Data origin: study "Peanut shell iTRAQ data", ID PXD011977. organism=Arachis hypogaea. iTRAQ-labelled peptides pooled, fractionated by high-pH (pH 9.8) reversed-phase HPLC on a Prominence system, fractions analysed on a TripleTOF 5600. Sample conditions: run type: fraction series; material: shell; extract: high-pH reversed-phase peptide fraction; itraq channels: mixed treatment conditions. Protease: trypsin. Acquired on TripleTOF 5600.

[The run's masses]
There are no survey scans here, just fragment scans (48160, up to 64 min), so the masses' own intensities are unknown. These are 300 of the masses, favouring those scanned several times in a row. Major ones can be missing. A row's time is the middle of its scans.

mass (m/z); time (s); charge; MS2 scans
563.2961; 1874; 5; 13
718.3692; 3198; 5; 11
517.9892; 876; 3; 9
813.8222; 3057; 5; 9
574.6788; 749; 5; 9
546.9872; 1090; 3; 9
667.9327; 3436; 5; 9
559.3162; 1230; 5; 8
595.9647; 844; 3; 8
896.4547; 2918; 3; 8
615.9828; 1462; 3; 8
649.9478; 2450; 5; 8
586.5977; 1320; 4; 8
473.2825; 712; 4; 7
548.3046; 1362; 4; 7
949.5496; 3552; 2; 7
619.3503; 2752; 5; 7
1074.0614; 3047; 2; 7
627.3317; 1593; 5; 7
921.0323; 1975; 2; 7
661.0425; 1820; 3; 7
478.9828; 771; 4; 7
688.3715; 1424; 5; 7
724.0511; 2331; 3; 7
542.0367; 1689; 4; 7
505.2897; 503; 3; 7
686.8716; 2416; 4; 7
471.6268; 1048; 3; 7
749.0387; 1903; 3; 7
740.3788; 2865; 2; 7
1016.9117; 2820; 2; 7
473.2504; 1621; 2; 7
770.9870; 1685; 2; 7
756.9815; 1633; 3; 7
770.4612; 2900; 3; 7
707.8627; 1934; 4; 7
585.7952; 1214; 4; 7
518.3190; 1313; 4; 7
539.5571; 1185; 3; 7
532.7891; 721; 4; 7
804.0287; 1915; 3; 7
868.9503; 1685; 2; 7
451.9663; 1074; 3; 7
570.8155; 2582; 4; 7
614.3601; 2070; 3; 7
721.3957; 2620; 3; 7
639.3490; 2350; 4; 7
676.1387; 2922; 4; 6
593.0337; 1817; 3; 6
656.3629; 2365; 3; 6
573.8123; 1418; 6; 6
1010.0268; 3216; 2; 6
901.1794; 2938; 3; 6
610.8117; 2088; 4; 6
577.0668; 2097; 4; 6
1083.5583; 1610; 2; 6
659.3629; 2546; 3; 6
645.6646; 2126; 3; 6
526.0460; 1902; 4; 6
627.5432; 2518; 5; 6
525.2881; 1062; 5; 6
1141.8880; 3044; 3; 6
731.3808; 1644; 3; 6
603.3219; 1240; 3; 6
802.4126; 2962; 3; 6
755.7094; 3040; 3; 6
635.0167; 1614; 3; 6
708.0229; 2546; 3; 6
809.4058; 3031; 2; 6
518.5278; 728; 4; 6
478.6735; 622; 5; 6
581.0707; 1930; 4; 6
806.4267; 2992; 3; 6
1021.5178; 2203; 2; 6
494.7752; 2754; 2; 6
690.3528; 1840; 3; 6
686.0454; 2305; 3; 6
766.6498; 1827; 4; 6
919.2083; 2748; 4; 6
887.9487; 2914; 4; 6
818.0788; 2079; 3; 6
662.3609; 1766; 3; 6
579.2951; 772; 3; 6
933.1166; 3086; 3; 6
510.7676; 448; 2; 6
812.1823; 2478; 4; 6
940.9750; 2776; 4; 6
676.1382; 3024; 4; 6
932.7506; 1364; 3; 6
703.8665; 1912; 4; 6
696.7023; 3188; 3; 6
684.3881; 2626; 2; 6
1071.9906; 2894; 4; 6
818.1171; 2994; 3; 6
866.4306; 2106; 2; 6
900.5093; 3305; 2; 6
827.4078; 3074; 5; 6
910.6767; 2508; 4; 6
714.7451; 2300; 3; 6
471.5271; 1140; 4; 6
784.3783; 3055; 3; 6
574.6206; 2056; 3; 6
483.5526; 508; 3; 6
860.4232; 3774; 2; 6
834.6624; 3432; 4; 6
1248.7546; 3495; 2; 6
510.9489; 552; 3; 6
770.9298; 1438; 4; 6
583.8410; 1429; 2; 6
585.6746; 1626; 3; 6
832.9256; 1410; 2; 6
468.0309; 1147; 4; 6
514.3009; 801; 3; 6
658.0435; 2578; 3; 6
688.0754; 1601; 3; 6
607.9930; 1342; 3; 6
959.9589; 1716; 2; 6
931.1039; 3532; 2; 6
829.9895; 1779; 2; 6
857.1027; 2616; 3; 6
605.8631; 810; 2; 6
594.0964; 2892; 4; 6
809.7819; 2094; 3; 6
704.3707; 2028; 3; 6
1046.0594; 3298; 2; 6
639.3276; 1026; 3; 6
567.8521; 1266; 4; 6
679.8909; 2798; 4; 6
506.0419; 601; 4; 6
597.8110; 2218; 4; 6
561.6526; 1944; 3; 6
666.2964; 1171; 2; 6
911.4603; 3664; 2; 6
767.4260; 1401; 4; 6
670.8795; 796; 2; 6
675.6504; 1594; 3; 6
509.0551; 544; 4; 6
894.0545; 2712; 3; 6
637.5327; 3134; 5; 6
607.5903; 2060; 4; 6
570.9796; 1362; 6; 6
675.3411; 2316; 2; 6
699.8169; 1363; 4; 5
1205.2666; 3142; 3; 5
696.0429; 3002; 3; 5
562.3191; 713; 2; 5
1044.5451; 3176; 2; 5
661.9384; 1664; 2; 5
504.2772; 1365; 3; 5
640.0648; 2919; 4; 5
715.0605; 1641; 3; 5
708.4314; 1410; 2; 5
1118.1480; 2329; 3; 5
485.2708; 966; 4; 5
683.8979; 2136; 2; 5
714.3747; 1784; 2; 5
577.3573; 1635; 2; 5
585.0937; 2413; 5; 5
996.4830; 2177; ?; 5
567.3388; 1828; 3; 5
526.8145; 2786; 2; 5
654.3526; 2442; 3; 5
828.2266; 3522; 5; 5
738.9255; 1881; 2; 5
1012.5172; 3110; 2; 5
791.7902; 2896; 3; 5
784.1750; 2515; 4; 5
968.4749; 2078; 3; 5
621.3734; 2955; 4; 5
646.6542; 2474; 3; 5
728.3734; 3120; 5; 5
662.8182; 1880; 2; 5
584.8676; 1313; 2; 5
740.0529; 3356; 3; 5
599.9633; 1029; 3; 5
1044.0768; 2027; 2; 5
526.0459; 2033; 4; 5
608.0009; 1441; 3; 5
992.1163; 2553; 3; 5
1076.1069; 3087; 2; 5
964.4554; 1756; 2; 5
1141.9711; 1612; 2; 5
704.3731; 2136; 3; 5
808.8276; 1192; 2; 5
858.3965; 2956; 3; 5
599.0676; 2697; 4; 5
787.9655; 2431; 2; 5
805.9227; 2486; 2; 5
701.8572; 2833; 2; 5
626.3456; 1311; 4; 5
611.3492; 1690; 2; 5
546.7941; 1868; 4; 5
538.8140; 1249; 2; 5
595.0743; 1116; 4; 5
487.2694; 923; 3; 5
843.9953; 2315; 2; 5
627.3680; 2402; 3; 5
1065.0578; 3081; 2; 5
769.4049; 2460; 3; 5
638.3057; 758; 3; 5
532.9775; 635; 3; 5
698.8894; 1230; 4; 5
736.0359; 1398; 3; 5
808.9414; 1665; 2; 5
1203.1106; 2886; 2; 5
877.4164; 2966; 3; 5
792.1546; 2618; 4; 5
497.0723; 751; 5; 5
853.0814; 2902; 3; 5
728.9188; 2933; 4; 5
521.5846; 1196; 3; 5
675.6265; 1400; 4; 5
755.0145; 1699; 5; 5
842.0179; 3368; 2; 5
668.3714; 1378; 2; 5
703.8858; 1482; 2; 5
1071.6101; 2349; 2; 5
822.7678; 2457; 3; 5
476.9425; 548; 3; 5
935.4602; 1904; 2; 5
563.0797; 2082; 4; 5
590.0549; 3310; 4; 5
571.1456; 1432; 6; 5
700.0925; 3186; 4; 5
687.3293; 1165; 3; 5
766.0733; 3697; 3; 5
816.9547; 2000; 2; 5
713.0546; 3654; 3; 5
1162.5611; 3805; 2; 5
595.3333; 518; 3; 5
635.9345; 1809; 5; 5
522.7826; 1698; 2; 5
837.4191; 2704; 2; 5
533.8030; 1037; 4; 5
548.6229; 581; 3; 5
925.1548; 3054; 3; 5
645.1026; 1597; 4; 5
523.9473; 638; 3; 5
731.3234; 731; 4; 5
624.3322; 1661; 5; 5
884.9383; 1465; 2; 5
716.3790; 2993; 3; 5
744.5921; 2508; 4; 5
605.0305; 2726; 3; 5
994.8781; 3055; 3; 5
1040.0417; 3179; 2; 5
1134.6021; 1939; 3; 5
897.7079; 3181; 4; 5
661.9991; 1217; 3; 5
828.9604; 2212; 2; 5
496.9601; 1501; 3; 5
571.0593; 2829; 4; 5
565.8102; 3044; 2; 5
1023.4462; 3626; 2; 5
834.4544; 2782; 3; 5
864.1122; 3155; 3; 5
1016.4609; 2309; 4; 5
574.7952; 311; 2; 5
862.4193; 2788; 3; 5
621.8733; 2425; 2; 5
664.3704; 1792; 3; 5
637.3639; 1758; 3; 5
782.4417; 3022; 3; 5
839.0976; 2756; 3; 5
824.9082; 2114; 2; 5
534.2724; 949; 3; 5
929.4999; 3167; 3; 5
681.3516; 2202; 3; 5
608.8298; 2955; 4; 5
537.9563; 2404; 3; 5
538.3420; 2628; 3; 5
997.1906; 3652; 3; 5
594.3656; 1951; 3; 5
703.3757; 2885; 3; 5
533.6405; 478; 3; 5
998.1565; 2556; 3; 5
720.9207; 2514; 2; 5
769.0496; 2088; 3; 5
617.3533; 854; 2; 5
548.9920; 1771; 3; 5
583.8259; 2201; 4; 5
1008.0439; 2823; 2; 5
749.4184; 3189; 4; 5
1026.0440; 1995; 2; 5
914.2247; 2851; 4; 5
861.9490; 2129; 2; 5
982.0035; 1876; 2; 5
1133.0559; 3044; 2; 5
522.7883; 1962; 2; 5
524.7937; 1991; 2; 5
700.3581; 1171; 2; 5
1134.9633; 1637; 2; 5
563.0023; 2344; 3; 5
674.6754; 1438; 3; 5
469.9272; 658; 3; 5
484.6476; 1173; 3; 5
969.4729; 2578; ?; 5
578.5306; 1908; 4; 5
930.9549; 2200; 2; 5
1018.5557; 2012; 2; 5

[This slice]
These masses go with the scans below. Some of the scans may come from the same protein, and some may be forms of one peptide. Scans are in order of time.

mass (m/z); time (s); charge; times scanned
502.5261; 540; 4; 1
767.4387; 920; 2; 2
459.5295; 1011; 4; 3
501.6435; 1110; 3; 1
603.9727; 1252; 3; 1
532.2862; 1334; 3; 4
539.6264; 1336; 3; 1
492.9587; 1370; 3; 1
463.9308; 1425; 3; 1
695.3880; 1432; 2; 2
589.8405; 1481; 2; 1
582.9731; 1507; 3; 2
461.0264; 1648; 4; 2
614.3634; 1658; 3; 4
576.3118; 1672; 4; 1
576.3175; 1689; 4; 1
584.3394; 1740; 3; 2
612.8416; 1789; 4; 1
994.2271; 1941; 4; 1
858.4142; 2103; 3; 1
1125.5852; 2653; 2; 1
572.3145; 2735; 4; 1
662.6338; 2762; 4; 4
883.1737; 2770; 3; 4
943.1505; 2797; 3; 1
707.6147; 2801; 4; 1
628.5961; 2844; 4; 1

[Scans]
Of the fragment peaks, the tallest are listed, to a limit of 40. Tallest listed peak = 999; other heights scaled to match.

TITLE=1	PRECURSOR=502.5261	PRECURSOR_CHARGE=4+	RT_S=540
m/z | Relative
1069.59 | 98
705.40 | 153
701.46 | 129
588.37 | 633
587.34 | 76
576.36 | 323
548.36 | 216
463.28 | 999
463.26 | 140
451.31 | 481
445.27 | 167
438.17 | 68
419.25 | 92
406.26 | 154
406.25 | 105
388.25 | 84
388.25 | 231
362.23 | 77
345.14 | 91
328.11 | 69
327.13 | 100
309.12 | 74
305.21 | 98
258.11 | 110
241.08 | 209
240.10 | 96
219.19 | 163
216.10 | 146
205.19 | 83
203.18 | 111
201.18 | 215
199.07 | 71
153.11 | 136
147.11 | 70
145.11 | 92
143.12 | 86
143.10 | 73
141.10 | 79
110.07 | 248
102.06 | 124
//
Hits:
1. (itraq8)-TGLEESQEQIHK(itraq8) (prob. 99%)
From: Small ribosomal subunit protein uS10 domain-containing protein (Ahy_B02g058691, A0A445AF75)
Assigned peaks: 463.28 b2, 588.37 y2, 451.31 y1, 576.36 b3, 110.07 H immonium, 548.36 a3, 445.27 b2-H2O, 406.26 b1, 705.40 b4, 701.46 y3, 305.21 cleaved tag, 1069.59 y6-NH3

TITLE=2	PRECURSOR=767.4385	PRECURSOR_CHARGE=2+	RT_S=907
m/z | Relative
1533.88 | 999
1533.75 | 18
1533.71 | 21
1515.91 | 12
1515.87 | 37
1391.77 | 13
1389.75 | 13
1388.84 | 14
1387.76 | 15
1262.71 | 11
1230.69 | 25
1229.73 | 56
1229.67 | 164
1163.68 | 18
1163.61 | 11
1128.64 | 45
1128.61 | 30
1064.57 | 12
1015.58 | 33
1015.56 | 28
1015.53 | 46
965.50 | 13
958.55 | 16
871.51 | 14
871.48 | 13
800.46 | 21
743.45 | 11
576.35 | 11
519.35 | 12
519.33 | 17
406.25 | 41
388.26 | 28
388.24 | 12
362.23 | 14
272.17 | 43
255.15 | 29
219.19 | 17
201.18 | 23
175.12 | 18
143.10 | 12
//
Hits:
1. (itraq8)-TLGSAGSSVVVPR (prob. 99%)
From: UBC core domain-containing protein (Ahy_A02g005656, A0A445E7J6)
Assigned peaks: 1128.64 y12, 272.17 y2, 406.25 b1, 255.15 y2-NH3, 1015.56 y11, 800.46 y8, 175.12 y1, 1163.68 b10, 958.55 y10, 871.51 y9, 965.50 b8, 1064.57 b9, 519.35 b2, 1262.71 b11, 743.45 y7

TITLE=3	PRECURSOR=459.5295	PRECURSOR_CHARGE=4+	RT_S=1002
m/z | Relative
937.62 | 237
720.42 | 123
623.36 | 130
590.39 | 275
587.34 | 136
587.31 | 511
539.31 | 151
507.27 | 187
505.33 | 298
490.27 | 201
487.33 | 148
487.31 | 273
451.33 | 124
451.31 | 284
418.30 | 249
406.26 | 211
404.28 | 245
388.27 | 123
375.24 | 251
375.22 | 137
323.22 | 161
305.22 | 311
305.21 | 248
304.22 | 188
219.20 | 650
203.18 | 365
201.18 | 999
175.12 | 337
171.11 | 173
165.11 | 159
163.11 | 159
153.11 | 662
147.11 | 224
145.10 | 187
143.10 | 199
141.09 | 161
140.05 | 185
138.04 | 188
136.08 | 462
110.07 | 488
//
Hits:
1. (itraq8)-VTK(itraq8)PTIPDSIR (prob. 99%)
From: Band 7 domain-containing protein (Ahy_A03g010829, A0A445DNM7)
Assigned peaks: 587.31 y5, 175.12 y1, 505.33 b2, 487.31 b2-H2O, 404.28 b1, 937.62 b3, 490.27 y4

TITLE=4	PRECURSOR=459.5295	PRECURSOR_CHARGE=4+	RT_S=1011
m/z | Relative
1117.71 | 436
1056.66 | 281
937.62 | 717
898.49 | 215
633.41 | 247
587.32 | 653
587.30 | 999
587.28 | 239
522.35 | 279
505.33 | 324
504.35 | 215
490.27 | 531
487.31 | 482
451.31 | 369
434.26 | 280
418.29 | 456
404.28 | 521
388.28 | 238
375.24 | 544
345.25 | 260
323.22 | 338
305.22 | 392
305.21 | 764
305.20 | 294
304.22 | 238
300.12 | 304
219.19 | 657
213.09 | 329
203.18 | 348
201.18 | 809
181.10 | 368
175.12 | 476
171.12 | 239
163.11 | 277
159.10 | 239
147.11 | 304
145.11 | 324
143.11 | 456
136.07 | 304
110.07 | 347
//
Same precursor as scan 3 and at about the same time. Recurring here: scan 3's b1, b2, b3, y1 and y4.
Hits:
1. (itraq8)-VTK(itraq8)PTIPDSIR (prob. 99%)
From: Band 7 domain-containing protein (Ahy_A03g010829, A0A445DNM7)
Assigned peaks: 305.21 cleaved tag, 937.62 b3, 587.32 y5, 375.24 y3, 490.27 y4, 404.28 b1, 487.31 b2-H2O, 175.12 y1, 1117.71 b5-H2O, 505.33 b2, 300.12 int PDS, 898.49 y8

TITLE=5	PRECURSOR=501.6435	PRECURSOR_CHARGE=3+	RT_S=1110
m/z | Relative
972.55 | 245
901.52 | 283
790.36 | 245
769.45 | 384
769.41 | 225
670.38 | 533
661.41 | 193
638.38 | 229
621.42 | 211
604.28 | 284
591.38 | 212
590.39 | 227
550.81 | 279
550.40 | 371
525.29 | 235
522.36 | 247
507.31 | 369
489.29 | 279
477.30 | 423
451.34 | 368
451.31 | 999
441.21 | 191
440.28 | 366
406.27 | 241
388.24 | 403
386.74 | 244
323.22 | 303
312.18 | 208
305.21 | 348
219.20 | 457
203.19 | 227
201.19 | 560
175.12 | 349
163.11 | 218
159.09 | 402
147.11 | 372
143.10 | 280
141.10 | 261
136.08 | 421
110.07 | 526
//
Hits:
1. (itraq8)-TTYVIAVK(itraq8) (prob. 99%)
From: Sedoheptulose-1,7-bisphosphatase, chloroplastic (Ahy_A07g032659, A0A445C7I8)
Assigned peaks: 451.31 y1, 670.38 b3, 136.08 Y immonium, 769.45 b4, 550.40 y2, 507.31 b2, 489.29 b2-H2O, 406.27 b1, 621.42 y3

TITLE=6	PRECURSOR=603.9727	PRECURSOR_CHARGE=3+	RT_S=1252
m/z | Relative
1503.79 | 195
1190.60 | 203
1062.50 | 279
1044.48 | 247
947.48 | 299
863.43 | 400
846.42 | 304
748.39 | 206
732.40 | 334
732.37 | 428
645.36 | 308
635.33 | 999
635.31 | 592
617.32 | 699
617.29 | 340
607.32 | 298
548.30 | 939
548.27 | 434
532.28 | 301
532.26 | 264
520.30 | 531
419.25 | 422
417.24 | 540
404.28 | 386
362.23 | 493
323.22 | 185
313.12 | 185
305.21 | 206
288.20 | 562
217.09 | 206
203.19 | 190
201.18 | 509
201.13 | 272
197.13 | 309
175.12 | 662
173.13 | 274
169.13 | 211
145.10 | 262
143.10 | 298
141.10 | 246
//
Hits:
1. (itraq8)-GGESIDTNSLDELR (prob. 99%)
From: Single-stranded DNA-binding protein (Ahy_A02g007483, A0A445ED05)
Assigned peaks: 635.33 b4, 548.30 b3, 617.32 b4-H2O, 288.20 y2, 417.24 y3, 520.30 a3, 362.23 b1, 419.25 b2, 863.43 b6, 732.40 y6, 645.36 y5, 846.42 y7, 532.28 y4, 947.48 y8, 1062.50 y9, 1044.48 y9-H2O

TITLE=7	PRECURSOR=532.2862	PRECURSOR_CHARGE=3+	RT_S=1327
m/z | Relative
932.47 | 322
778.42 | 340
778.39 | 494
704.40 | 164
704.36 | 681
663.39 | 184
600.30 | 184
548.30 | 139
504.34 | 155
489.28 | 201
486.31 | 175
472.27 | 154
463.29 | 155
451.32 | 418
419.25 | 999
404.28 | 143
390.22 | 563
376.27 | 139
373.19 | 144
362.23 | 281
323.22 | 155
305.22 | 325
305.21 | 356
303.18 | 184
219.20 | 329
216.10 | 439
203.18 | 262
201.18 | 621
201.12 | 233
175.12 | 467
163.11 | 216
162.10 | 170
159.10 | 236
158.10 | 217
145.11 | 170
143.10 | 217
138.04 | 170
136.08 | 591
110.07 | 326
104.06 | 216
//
Hits:
1. (itraq8)-NIMDISQVSGAR (prob. 99%)
From: K Homology domain-containing protein (Ahy_A09g042730, A0A444XRP0)
Assigned peaks: 419.25 b1, 704.36 y7, 390.22 y4, 175.12 y1, 216.10 int SGA, 778.42 b4, 305.22 cleaved tag, 932.47 y9, 489.28 y5, 303.18 y3, 663.39 b3, 600.30 y6-NH3, 504.34 a2, 373.19 y4-NH3

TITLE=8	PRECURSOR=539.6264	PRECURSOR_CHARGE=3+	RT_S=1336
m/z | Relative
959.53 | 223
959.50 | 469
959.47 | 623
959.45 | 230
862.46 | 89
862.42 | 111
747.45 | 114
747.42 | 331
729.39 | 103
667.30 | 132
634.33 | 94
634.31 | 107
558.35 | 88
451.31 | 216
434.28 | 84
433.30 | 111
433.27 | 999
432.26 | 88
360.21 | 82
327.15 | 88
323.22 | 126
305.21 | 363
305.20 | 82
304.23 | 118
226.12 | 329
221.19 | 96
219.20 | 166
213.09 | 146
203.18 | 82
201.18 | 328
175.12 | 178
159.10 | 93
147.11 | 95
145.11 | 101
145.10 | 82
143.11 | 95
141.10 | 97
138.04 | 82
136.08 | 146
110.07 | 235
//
Hits:
1. (itraq8)-QPQPDISSVWR (prob. 99%)
From: Fungal lipase-type domain-containing protein (Ahy_B06g079907, A0A444YGN1)
Assigned peaks: 433.27 b1, 959.50 y8, 305.21 cleaved tag, 747.42 y6, 175.12 y1, 729.39 y6-H2O, 634.33 y5, 862.46 y7

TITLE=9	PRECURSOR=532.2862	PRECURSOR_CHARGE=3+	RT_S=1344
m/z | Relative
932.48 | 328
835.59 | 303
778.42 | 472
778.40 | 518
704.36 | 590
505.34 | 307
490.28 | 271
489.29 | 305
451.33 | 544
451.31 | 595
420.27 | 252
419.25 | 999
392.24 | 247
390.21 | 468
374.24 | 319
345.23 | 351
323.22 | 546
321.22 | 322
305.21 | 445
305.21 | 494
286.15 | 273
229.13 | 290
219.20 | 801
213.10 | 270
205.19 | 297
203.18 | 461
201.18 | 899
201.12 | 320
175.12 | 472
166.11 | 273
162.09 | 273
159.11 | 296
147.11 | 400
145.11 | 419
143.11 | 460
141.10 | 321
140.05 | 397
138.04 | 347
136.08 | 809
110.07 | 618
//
Same precursor as scan 7 and at about the same time. Recurring here: scan 7's b1, y1, y4, y7 and y9.
Hits:
1. (itraq8)-NIMDISQVSGAR (prob. 99%)
From: K Homology domain-containing protein (Ahy_A09g042730, A0A444XRP0)
Assigned peaks: 419.25 b1, 704.36 y7, 778.40 b4, 305.21 cleaved tag, 175.12 y1, 390.21 y4, 932.48 y9, 229.13 y2-NH3, 286.15 y3-NH3

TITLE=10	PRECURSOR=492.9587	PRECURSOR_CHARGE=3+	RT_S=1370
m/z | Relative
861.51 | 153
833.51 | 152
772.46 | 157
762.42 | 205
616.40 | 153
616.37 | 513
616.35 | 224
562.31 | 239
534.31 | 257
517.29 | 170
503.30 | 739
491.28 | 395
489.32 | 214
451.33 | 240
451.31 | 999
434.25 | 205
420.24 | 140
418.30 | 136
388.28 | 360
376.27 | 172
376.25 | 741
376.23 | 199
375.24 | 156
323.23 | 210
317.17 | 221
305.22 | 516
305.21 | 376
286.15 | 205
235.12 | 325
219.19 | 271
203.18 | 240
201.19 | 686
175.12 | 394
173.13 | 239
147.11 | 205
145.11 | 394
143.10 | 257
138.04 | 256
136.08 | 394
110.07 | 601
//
Hits:
1. (itraq8)-ALTN(deam)GVLSIQR (prob. 95%)
From: Alpha-L-arabinofuranosidase B arabinose-binding domain-containing protein (Ahy_B03g068278, A0A445A9K8)
Assigned peaks: 376.25 b1, 503.30 y4, 616.37 y5, 175.12 y1, 305.21 cleaved tag, 489.32 b2, 286.15 y2-NH3, 762.42 b5, 772.46 y7, 861.51 b6, 833.51 a6

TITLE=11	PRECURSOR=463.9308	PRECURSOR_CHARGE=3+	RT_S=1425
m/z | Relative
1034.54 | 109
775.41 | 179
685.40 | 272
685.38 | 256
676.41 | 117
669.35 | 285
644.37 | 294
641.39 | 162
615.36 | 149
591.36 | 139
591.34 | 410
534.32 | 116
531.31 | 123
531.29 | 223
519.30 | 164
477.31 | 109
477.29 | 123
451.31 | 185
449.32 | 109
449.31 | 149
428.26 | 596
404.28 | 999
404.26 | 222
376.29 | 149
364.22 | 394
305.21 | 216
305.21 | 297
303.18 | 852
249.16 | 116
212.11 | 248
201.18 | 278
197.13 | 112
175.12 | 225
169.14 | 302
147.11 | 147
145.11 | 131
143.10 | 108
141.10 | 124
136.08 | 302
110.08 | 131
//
Hits:
1. (itraq8)-VPNMILDQR (prob. 99%)
From: Band 7 domain-containing protein (Ahy_A03g010829, A0A445DNM7)
Assigned peaks: 404.28 b1, 303.18 y2, 644.37 y5, 175.12 y1, 531.29 y4, 305.21 cleaved tag, 775.41 y6, 376.29 a1

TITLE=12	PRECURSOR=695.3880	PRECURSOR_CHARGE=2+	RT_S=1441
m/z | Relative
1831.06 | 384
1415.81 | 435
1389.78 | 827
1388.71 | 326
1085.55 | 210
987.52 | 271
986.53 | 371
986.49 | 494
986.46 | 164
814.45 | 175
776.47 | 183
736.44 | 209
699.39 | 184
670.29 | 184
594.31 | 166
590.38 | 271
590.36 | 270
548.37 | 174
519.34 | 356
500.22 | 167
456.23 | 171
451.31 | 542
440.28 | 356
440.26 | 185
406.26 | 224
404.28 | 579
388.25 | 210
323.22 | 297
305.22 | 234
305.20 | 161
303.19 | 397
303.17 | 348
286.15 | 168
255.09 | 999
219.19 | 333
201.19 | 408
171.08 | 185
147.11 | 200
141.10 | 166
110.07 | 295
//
Hits:
1. (itraq8)-VPNMILDQR (prob. 90%)
From: Band 7 domain-containing protein (Ahy_A03g010829, A0A445DNM7)
Assigned peaks: 1389.78 parent, 404.28 b1, 986.49 y8, 303.17 y2, 286.15 y2-NH3

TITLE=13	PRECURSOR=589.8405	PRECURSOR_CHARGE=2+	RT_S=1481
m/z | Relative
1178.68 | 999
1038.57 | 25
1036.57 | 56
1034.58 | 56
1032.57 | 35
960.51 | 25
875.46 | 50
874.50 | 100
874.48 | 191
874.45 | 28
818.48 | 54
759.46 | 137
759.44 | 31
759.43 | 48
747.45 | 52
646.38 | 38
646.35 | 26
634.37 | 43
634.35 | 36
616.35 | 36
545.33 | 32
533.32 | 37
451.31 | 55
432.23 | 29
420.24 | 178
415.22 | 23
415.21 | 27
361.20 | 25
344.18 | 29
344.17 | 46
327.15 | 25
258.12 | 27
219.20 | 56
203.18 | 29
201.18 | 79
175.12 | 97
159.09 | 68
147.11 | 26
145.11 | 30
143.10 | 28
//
Hits:
1. (itraq8)-DITIAWR (prob. 99%)
From: Fungal lipase-type domain-containing protein (Ahy_B06g079907, A0A444YGN1)
Assigned peaks: 420.24 b1, 759.46 y6, 175.12 y1, 159.09 W immonium, 818.48 b5, 747.45 b4, 344.17 y2-NH3, 634.37 b3, 646.38 y5, 533.32 b2, 616.35 b3-H2O, 545.33 y4, 432.23 y3, 415.21 y3-NH3, 361.20 y2

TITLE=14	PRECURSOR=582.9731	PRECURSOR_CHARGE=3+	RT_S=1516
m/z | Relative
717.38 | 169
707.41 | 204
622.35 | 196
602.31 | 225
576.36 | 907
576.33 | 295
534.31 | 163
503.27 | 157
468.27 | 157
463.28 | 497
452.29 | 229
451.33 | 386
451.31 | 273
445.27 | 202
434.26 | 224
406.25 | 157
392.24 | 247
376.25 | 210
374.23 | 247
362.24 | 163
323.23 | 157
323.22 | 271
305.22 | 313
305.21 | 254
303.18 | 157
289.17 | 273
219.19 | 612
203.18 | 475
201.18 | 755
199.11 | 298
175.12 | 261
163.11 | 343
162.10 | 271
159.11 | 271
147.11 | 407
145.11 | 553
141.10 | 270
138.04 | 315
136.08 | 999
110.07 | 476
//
Hits: unknown

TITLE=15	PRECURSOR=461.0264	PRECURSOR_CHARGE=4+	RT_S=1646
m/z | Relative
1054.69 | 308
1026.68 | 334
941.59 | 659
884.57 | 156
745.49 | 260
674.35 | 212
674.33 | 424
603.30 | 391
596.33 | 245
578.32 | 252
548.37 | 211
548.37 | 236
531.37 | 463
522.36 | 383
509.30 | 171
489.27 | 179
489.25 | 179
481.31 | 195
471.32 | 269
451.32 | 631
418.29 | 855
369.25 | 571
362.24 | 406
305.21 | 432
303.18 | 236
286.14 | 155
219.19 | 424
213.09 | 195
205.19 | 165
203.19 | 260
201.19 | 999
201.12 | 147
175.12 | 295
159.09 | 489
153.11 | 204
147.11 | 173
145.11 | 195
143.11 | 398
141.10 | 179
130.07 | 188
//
Hits:
1. (itraq8)-K(itraq8)FGLLANWQR (prob. 99%)
From: UBC core domain-containing protein (Ahy_A02g005656, A0A445E7J6)
Assigned peaks: 941.59 b3, 369.25 b1++, 159.09 W immonium, 305.21 cleaved tag, 674.33 y5, 603.30 y4, 1054.69 b4, 175.12 y1, 303.18 y2, 489.25 y3, 884.57 b2, 286.14 y2-NH3

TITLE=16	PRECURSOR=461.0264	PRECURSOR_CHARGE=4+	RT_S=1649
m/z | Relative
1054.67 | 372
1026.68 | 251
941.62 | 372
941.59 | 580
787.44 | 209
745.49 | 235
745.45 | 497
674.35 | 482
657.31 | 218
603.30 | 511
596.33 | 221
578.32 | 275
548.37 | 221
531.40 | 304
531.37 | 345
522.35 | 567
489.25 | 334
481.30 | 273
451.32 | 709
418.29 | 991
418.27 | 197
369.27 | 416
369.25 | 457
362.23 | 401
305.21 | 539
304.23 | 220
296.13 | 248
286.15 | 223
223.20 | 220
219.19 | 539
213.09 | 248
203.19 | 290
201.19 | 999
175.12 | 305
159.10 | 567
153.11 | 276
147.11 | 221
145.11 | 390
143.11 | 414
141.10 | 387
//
The same precursor as scan 15 and at about the same time. Shared peaks include scan 15's b1++, b3, b4, y1, y3 and y4.
Hits:
1. (itraq8)-K(itraq8)FGLLANWQR (prob. 99%)
From: UBC core domain-containing protein (Ahy_A02g005656, A0A445E7J6)
Assigned peaks: 941.59 b3, 305.21 cleaved tag, 603.30 y4, 674.35 y5, 369.25 b1++, 1054.67 b4, 489.25 y3, 175.12 y1, 1026.68 a4, 286.15 y2-NH3, 657.31 y5-NH3

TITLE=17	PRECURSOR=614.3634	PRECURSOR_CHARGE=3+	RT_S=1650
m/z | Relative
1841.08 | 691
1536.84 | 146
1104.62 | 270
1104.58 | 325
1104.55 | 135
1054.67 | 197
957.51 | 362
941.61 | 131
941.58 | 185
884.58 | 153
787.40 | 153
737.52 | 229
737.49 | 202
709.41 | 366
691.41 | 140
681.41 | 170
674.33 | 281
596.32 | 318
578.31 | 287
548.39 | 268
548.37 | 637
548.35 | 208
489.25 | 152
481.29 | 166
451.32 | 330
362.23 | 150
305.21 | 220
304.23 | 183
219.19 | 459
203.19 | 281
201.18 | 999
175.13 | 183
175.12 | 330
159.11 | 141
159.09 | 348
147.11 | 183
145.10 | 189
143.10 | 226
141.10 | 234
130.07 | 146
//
Same neutral mass as scan 15, in a different charge state and at about the same time. Recurring here: scan 15's b2, b3, b4, y1, y3 and y5.
Hits:
1. (itraq8)-K(itraq8)FGLLANWQR (prob. 99%)
From: UBC core domain-containing protein (Ahy_A02g005656, A0A445E7J6)
Assigned peaks: 1841.08 parent, 957.51 y8, 159.09 W immonium, 175.12 y1, 1104.58 y9, 674.33 y5, 737.52 b1, 305.21 cleaved tag, 1054.67 b4, 884.58 b2, 489.25 y3, 941.61 b3

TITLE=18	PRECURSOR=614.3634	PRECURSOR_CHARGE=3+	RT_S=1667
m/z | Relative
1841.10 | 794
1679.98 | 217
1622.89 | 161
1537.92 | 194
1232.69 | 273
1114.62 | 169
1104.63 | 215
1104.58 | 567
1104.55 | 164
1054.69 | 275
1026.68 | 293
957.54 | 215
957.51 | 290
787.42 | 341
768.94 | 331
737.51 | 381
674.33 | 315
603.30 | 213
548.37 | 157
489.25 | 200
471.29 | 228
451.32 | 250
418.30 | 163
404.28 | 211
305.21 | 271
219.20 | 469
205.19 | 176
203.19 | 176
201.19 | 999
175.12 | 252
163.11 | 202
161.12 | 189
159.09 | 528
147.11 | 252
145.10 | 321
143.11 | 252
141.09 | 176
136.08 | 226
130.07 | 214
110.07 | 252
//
Same precursor as scan 17 and at about the same time. The peaks in common include scan 17's b1, b4, y1, y3, y5, y8 and y9.
Hits:
1. (itraq8)-K(itraq8)FGLLANWQR (prob. 99%)
From: UBC core domain-containing protein (Ahy_A02g005656, A0A445E7J6)
Assigned peaks: 1841.10 parent, 1104.58 y9, 159.09 W immonium, 737.51 b1, 787.42 y6, 674.33 y5, 957.51 y8, 1054.69 b4, 175.12 y1, 603.30 y4, 489.25 y3

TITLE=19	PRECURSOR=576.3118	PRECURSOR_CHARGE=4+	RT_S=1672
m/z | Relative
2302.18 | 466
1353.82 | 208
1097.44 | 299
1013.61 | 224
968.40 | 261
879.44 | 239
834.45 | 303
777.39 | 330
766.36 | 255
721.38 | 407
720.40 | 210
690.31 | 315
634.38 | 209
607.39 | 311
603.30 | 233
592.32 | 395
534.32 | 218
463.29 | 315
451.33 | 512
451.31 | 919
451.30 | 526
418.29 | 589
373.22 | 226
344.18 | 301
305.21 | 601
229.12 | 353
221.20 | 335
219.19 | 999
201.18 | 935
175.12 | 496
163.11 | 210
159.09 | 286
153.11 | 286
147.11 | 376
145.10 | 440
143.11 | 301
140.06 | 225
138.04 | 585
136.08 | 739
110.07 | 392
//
Hits:
1. (itraq8)-SAASSSFIVVQGLDGQK(itraq8) (prob. 60%)
2. something else (prob. 40%)
From: Alpha-L-arabinofuranosidase B arabinose-binding domain-containing protein (Ahy_B03g068278, A0A445A9K8), if the peptide is right
Assigned peaks: 451.31 y1, 463.29 b2, 534.32 b3

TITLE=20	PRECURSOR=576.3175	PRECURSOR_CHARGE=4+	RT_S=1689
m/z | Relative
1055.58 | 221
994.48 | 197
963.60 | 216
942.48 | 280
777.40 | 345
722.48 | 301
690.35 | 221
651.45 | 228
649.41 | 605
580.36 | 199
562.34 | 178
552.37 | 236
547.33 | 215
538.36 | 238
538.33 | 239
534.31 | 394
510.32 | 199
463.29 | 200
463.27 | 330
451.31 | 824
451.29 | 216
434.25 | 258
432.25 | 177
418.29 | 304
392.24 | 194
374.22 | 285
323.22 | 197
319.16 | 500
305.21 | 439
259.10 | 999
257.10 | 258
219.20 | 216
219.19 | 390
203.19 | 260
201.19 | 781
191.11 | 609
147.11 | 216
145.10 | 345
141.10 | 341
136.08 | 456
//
Hits:
1. (itraq8)-SAASSSFIVVQGLDGQK(itraq8) (prob. 90%)
From: Alpha-L-arabinofuranosidase B arabinose-binding domain-containing protein (Ahy_B03g068278, A0A445A9K8)
Assigned peaks: 451.31 y1, 534.31 b3, 777.40 b6-H2O, 463.27 b2, 942.48 b7, 1055.58 b8, 392.24 b1, 562.34 y2-NH3

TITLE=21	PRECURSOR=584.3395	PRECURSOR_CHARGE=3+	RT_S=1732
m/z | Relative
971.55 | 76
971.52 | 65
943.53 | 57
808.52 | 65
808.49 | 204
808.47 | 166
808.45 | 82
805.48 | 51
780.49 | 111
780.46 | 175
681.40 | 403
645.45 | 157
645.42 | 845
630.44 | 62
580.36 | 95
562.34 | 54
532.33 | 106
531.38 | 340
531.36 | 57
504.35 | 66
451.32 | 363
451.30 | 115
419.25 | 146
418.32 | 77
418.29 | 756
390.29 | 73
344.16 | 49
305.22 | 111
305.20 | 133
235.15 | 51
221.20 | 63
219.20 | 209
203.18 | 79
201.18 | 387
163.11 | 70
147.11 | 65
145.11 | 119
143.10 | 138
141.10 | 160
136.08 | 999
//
Hits:
1. (itraq8)-LINYYVTEK(itraq8) (prob. 99%)
From: Sedoheptulose-1,7-bisphosphatase, chloroplastic (Ahy_A07g032659, A0A445C7I8)
Assigned peaks: 136.08 Y immonium, 645.42 b3, 418.29 b1, 681.40 y3, 451.32 y1, 531.38 b2, 808.49 b4, 780.46 y4, 580.36 y2, 971.55 b5, 943.53 y5, 562.34 y2-H2O

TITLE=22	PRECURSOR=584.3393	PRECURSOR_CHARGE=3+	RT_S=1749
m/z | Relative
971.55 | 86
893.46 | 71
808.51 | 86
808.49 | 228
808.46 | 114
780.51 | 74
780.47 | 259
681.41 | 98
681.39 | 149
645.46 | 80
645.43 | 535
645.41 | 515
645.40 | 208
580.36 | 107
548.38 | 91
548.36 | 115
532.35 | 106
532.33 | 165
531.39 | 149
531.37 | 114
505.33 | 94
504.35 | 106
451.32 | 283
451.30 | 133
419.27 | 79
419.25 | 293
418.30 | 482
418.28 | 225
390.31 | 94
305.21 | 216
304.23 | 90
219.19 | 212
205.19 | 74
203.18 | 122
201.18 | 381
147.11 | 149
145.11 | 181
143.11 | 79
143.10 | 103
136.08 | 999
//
Same precursor as scan 21 and at about the same time. Recurring here: that scan's b1, b2, b4, b5, y1, y2 and y4.
Hits:
1. (itraq8)-LINYYVTEK(itraq8) (prob. 99%)
From: Sedoheptulose-1,7-bisphosphatase, chloroplastic (Ahy_A07g032659, A0A445C7I8)
Assigned peaks: 136.08 Y immonium, 645.43 b3, 418.30 b1, 451.32 y1, 780.47 y4, 808.49 b4, 305.21 cleaved tag, 531.39 b2, 580.36 y2, 681.41 y3, 390.31 a1, 971.55 b5

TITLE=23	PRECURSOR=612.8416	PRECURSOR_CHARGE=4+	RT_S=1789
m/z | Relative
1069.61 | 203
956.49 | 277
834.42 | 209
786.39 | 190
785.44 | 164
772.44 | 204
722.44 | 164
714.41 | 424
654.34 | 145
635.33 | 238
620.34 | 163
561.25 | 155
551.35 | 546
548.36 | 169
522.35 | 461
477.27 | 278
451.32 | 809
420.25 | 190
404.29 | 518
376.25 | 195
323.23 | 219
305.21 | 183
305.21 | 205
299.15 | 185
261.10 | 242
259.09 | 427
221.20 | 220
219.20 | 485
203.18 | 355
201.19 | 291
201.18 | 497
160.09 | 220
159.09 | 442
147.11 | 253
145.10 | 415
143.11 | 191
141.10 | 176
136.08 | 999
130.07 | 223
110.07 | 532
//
Hits:
1. (itraq8)-GGTEHLGLPVFNTVAEAK(itraq8) (prob. 90%)
From: Succinate--CoA ligase [ADP-forming] subunit alpha, mitochondrial (Ahy_B05g074385, A0A444YYS4)
Assigned peaks: 451.32 y1, 110.07 H immonium, 522.35 y2, 1069.61 b8, 786.39 b5, 305.21 cleaved tag, 722.44 y4

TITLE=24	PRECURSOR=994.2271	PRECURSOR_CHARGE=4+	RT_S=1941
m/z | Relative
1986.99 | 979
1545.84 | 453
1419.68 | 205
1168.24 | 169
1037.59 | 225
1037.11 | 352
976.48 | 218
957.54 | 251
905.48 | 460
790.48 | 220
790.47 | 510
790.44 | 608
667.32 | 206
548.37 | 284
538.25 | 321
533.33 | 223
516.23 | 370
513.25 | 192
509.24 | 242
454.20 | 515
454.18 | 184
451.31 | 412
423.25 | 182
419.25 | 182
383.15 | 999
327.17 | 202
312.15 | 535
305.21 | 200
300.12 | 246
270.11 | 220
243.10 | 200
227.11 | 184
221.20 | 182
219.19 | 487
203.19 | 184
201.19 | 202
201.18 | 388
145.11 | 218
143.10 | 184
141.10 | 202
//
Hits:
1. (ac)-AEGTAPEPVDPSAAAVDMELEK(itraq8)DDNVADPNQK(itraq8) (prob. 60%)
2. something else (prob. 40%)
From: Protein DCL (Ahy_A02g009393, A0A445EGY8), if the peptide is right
Assigned peaks: 383.15 b4-H2O, 312.15 int PVD, 454.20 b5-H2O, 790.47 y4, 905.48 y5, 451.31 y1, 538.25 int PEPVD, 300.12 b3, 1419.68 y10, 243.10 b2, 1168.24 y27+++

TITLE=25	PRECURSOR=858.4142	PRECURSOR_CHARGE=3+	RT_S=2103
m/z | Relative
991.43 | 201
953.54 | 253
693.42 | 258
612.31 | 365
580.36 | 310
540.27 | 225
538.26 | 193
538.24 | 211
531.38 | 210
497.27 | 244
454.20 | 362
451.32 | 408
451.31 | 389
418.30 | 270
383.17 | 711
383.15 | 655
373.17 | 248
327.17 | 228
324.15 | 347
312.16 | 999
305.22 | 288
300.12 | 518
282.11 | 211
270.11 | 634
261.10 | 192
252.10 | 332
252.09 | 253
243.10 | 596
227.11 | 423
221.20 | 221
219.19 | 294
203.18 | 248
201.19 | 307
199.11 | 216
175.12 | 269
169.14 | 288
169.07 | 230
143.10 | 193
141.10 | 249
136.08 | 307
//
Hits:
1. (ac)-AEGTAPEPVDPSAAAVDMELEK(itraq8) (prob. 60%)
2. something else (prob. 40%)
From: Protein DCL (Ahy_A02g009393, A0A445EGY8), if the peptide is right
Assigned peaks: 312.16 int PVD, 383.17 b4-H2O, 243.10 b2, 300.12 b3, 451.32 y1, 454.20 b5-H2O, 305.22 cleaved tag, 953.54 y5, 327.17 int GTAP, 282.11 b3-H2O, 538.26 int PEPVD

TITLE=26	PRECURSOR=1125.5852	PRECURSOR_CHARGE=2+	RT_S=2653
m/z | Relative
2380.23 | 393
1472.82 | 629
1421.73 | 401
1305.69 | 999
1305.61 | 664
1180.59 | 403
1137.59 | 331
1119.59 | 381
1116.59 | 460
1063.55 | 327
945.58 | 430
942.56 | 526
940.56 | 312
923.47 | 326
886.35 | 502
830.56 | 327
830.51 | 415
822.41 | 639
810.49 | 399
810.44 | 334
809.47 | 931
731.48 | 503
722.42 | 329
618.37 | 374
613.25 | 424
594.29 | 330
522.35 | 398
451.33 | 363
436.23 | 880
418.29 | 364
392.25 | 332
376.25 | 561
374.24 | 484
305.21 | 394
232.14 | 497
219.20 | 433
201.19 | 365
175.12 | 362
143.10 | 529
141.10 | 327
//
Hits:
1. (itraq8)-SSDLDQLSGLTALSPLDGR at M+1 (prob. 80%)
2. something else (prob. 20%)
From: Adenylosuccinate lyase (Ahy_B08g091009, A0A444Y1C4), if the peptide is right
Assigned peaks: 822.41 b5, 232.14 y2, 1116.59 parent-NH3++, 1421.73 b11, 305.21 cleaved tag, 810.44 y8-H2O, 392.25 b1, 594.29 b3, 1063.55 b7

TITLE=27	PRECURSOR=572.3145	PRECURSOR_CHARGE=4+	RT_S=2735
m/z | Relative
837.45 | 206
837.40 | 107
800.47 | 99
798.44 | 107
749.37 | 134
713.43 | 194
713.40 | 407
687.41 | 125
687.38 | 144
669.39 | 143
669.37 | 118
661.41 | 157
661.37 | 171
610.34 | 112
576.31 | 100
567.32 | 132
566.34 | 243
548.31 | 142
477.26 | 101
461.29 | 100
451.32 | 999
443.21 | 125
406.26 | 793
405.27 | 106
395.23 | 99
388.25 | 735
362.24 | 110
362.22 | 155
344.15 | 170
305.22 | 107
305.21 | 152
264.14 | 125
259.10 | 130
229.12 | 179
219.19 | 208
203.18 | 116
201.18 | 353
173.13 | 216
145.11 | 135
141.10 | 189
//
Hits:
1. (itraq8)-TPPSIVDLDMTVFDK(itraq8) (prob. 90%)
From: Secoisolariciresinol dehydrogenase (Ahy_A06g026970, A0A445CMA2)
Assigned peaks: 451.32 y1, 406.26 b1, 713.40 y3, 566.34 y2, 344.15 int DLD, 669.39 b4-H2O, 395.23 int PPSI

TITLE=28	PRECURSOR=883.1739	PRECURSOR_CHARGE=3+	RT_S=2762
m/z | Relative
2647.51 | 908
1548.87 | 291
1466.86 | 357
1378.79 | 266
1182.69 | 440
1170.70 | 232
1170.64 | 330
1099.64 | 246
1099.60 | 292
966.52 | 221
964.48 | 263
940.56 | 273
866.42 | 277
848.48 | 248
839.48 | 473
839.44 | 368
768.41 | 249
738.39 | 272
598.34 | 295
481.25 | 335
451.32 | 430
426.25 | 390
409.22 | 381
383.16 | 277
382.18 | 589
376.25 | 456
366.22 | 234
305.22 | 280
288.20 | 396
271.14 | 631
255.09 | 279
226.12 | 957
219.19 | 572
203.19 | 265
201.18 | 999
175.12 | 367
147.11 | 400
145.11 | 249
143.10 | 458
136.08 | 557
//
Hits:
1. (itraq8)-ASGTEK(itraq8)PVVAFIAGLTAPPGR (prob. 99%)
From: Succinate--CoA ligase [ADP-forming] subunit alpha, mitochondrial (Ahy_B05g074385, A0A444YYS4)
Assigned peaks: 839.48 y9, 376.25 b1, 1182.69 b6, 426.25 y4, 409.22 y4-NH3, 175.12 y1, 1170.64 y12, 598.34 y6, 940.56 b13++, 1378.79 b8, 848.48 b11++, 1099.64 y11

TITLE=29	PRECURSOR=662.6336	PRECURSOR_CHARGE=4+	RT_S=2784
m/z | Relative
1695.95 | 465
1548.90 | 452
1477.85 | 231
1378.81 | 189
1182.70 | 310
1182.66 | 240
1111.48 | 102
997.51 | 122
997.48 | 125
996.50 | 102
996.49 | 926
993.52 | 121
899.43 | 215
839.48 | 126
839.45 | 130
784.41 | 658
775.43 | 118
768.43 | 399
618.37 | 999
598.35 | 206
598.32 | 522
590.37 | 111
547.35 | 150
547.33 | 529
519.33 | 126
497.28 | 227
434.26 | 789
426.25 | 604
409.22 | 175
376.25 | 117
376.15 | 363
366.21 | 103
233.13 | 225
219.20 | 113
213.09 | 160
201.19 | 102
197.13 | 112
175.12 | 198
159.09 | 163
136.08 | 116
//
Same neutral mass as scan 28, at another charge and at about the same time. Recurring here: scan 28's b1, b6, b8, y1, y4 and y9.
Hits:
1. (itraq8)-ASGTEK(itraq8)PVVAFIAGLTAPPGR (prob. 99%)
From: Succinate--CoA ligase [ADP-forming] subunit alpha, mitochondrial (Ahy_B05g074385, A0A444YYS4)
Assigned peaks: 426.25 y4, 598.32 y6, 1695.95 b11, 1548.90 b10, 768.43 y8, 1182.70 b6, 1477.85 b9, 497.28 y5, 175.12 y1, 1378.81 b8, 409.22 y4-NH3, 839.48 y9, 376.25 b1

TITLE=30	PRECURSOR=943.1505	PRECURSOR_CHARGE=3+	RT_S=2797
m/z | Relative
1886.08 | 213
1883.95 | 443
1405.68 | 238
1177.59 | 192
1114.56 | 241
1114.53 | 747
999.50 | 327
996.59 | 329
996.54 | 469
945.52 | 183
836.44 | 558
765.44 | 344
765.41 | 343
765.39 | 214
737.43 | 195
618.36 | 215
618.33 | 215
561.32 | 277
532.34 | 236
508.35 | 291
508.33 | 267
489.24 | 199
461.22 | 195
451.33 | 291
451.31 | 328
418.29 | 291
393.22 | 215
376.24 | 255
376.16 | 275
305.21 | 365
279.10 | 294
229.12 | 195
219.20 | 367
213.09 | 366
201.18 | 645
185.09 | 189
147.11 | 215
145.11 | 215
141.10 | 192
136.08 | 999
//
Hits:
1. (itraq8)-ANAGFAYDYQLVDVPDYLGK(itraq8) (prob. 90%)
From: Intron-binding protein aquarius (Ahy_B02g059565, A0A445AGU3)
Assigned peaks: 136.08 Y immonium, 1114.53 b8, 836.44 b6, 996.54 y6, 305.21 cleaved tag, 765.41 b5, 999.50 b7, 508.35 y2, 451.33 y1, 561.32 b3, 376.24 b1, 1405.68 b10

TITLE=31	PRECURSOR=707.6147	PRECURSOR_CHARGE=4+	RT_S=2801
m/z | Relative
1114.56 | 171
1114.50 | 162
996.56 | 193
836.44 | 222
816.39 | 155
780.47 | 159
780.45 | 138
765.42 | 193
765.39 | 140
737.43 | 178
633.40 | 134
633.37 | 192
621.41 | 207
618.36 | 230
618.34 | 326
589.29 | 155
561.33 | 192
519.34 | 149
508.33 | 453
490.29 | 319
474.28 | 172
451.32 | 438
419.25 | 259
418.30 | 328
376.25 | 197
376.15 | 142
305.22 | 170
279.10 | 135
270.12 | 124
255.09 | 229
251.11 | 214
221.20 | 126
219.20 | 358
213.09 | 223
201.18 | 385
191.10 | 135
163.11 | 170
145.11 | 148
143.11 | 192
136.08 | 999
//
The same neutral mass as scan 30, in a different charge state and at about the same time. The peaks in common include scan 30's b1, b3, b5, y1 and y6.
Hits:
1. (itraq8)-ANAGFAYDYQLVDVPDYLGK(itraq8) (prob. 99%)
From: Intron-binding protein aquarius (Ahy_B02g059565, A0A445AGU3)
Assigned peaks: 136.08 Y immonium, 508.33 y2, 451.32 y1, 618.34 b4, 490.29 b2, 213.09 int PD, 621.41 y3, 376.25 b1, 996.56 y6, 765.42 b5, 561.33 b3, 1114.56 b8, 279.10 int YD

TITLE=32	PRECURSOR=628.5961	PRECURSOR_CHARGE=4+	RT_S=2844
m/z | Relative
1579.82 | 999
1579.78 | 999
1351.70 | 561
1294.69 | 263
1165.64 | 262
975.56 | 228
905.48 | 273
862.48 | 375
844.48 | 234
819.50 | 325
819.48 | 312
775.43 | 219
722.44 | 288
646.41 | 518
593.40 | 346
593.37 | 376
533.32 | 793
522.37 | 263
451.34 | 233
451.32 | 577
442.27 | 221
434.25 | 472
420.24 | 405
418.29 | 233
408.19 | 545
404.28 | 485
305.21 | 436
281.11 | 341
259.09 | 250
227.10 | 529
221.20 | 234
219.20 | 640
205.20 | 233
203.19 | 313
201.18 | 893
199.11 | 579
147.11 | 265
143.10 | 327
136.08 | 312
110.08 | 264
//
Hits:
1. (itraq8)-ESIRDFIEGLDIPEAAK(itraq8) (prob. 99%)
From: Adenylosuccinate lyase (Ahy_B08g091009, A0A444Y1C4)
Assigned peaks: 1579.82 b11, 451.32 y1, 1351.70 b9, 434.25 b1, 305.21 cleaved tag, 593.40 y3, 819.48 y5, 722.44 y4, 905.48 b5, 1294.69 b8, 1165.64 b7

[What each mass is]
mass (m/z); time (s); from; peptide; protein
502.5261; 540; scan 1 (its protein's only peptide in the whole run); (itraq8)-TGLEESQEQIHK(itraq8); Small ribosomal subunit protein uS10 domain-containing protein (A0A445AF75) (rests on one peptide)
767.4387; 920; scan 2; (itraq8)-TLGSAGSSVVVPR; UBC core domain-containing protein (A0A445E7J6)
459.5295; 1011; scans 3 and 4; (itraq8)-VTK(itraq8)PTIPDSIR; Band 7 domain-containing protein (A0A445DNM7)
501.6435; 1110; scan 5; (itraq8)-TTYVIAVK(itraq8); Sedoheptulose-1,7-bisphosphatase, chloroplastic (A0A445C7I8)
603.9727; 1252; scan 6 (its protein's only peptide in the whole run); (itraq8)-GGESIDTNSLDELR; Single-stranded DNA-binding protein (A0A445ED05) (rests on one peptide)
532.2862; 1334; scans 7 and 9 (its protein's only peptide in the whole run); (itraq8)-NIMDISQVSGAR; K Homology domain-containing protein (A0A444XRP0) (rests on one peptide)
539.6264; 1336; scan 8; (itraq8)-QPQPDISSVWR; Fungal lipase-type domain-containing protein (A0A444YGN1)
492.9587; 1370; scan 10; (itraq8)-ALTN(deam)GVLSIQR; Alpha-L-arabinofuranosidase B arabinose-binding domain-containing protein (A0A445A9K8)
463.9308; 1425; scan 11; (itraq8)-VPNMILDQR; Band 7 domain-containing protein (A0A445DNM7)
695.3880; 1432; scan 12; (itraq8)-VPNMILDQR; Band 7 domain-containing protein (A0A445DNM7)
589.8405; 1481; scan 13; (itraq8)-DITIAWR; Fungal lipase-type domain-containing protein (A0A444YGN1)
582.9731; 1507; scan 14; no label; -
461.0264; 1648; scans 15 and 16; (itraq8)-K(itraq8)FGLLANWQR; UBC core domain-containing protein (A0A445E7J6)
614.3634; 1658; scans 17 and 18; (itraq8)-K(itraq8)FGLLANWQR; UBC core domain-containing protein (A0A445E7J6)
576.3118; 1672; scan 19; (itraq8)-SAASSSFIVVQGLDGQK(itraq8) (uncertain); Alpha-L-arabinofuranosidase B arabinose-binding domain-containing protein (A0A445A9K8), if the peptide is right
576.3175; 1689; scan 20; (itraq8)-SAASSSFIVVQGLDGQK(itraq8); Alpha-L-arabinofuranosidase B arabinose-binding domain-containing protein (A0A445A9K8)
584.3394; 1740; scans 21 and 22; (itraq8)-LINYYVTEK(itraq8); Sedoheptulose-1,7-bisphosphatase, chloroplastic (A0A445C7I8)
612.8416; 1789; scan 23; (itraq8)-GGTEHLGLPVFNTVAEAK(itraq8); Succinate--CoA ligase [ADP-forming] subunit alpha, mitochondrial (A0A444YYS4)
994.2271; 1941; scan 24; (ac)-AEGTAPEPVDPSAAAVDMELEK(itraq8)DDNVADPNQK(itraq8) (uncertain); Protein DCL (A0A445EGY8), if the peptide is right
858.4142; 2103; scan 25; (ac)-AEGTAPEPVDPSAAAVDMELEK(itraq8) (uncertain); Protein DCL (A0A445EGY8), if the peptide is right
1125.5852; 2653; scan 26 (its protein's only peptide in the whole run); (itraq8)-SSDLDQLSGLTALSPLDGR at M+1 (uncertain); Adenylosuccinate lyase (A0A444Y1C4), if the peptide is right (rests on one peptide)
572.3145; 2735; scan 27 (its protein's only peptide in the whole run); (itraq8)-TPPSIVDLDMTVFDK(itraq8); Secoisolariciresinol dehydrogenase (A0A445CMA2) (rests on one peptide)
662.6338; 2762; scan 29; (itraq8)-ASGTEK(itraq8)PVVAFIAGLTAPPGR; Succinate--CoA ligase [ADP-forming] subunit alpha, mitochondrial (A0A444YYS4)
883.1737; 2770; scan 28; (itraq8)-ASGTEK(itraq8)PVVAFIAGLTAPPGR; Succinate--CoA ligase [ADP-forming] subunit alpha, mitochondrial (A0A444YYS4)
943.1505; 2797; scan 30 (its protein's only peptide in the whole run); (itraq8)-ANAGFAYDYQLVDVPDYLGK(itraq8); Intron-binding protein aquarius (A0A445AGU3) (rests on one peptide)
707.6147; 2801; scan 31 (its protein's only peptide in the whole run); (itraq8)-ANAGFAYDYQLVDVPDYLGK(itraq8); Intron-binding protein aquarius (A0A445AGU3) (rests on one peptide)
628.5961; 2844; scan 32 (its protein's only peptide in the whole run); (itraq8)-ESIRDFIEGLDIPEAAK(itraq8); Adenylosuccinate lyase (A0A444Y1C4) (rests on one peptide)

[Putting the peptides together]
- Scans 2, 15, 16, 17 and 18: 2 peptides of UBC core domain-containing protein (Ahy_A02g005656, A0A445E7J6). These scans cover residues 2-14 and 105-114 of its 146 residues.
- Scans 3, 4, 11 and 12: 2 peptides of Band 7 domain-containing protein (Ahy_A03g010829, A0A445DNM7). These scans cover residues 204-214 and 335-343 of its 364 residues.
- Scans 5, 21 and 22: 2 peptides of Sedoheptulose-1,7-bisphosphatase, chloroplastic (Ahy_A07g032659, A0A445C7I8). These scans cover residues 289-296 and 344-352 of its 460 residues.
- Scans 8 and 13: 2 peptides of Fungal lipase-type domain-containing protein (Ahy_B06g079907, A0A444YGN1). These scans cover residues 78-88 and 208-214 of its 505 residues.
- Scans 10 and 20: 2 peptides of Alpha-L-arabinofuranosidase B arabinose-binding domain-containing protein (Ahy_B03g068278, A0A445A9K8). These scans cover residues 439-449 and 761-777 of its 859 residues. Scan 19 may belong here too.
- Scans 23, 28 and 29: 2 peptides of Succinate--CoA ligase [ADP-forming] subunit alpha, mitochondrial (Ahy_B05g074385, A0A444YYS4). These scans cover residues 75-92 and 256-276 of its 328 residues.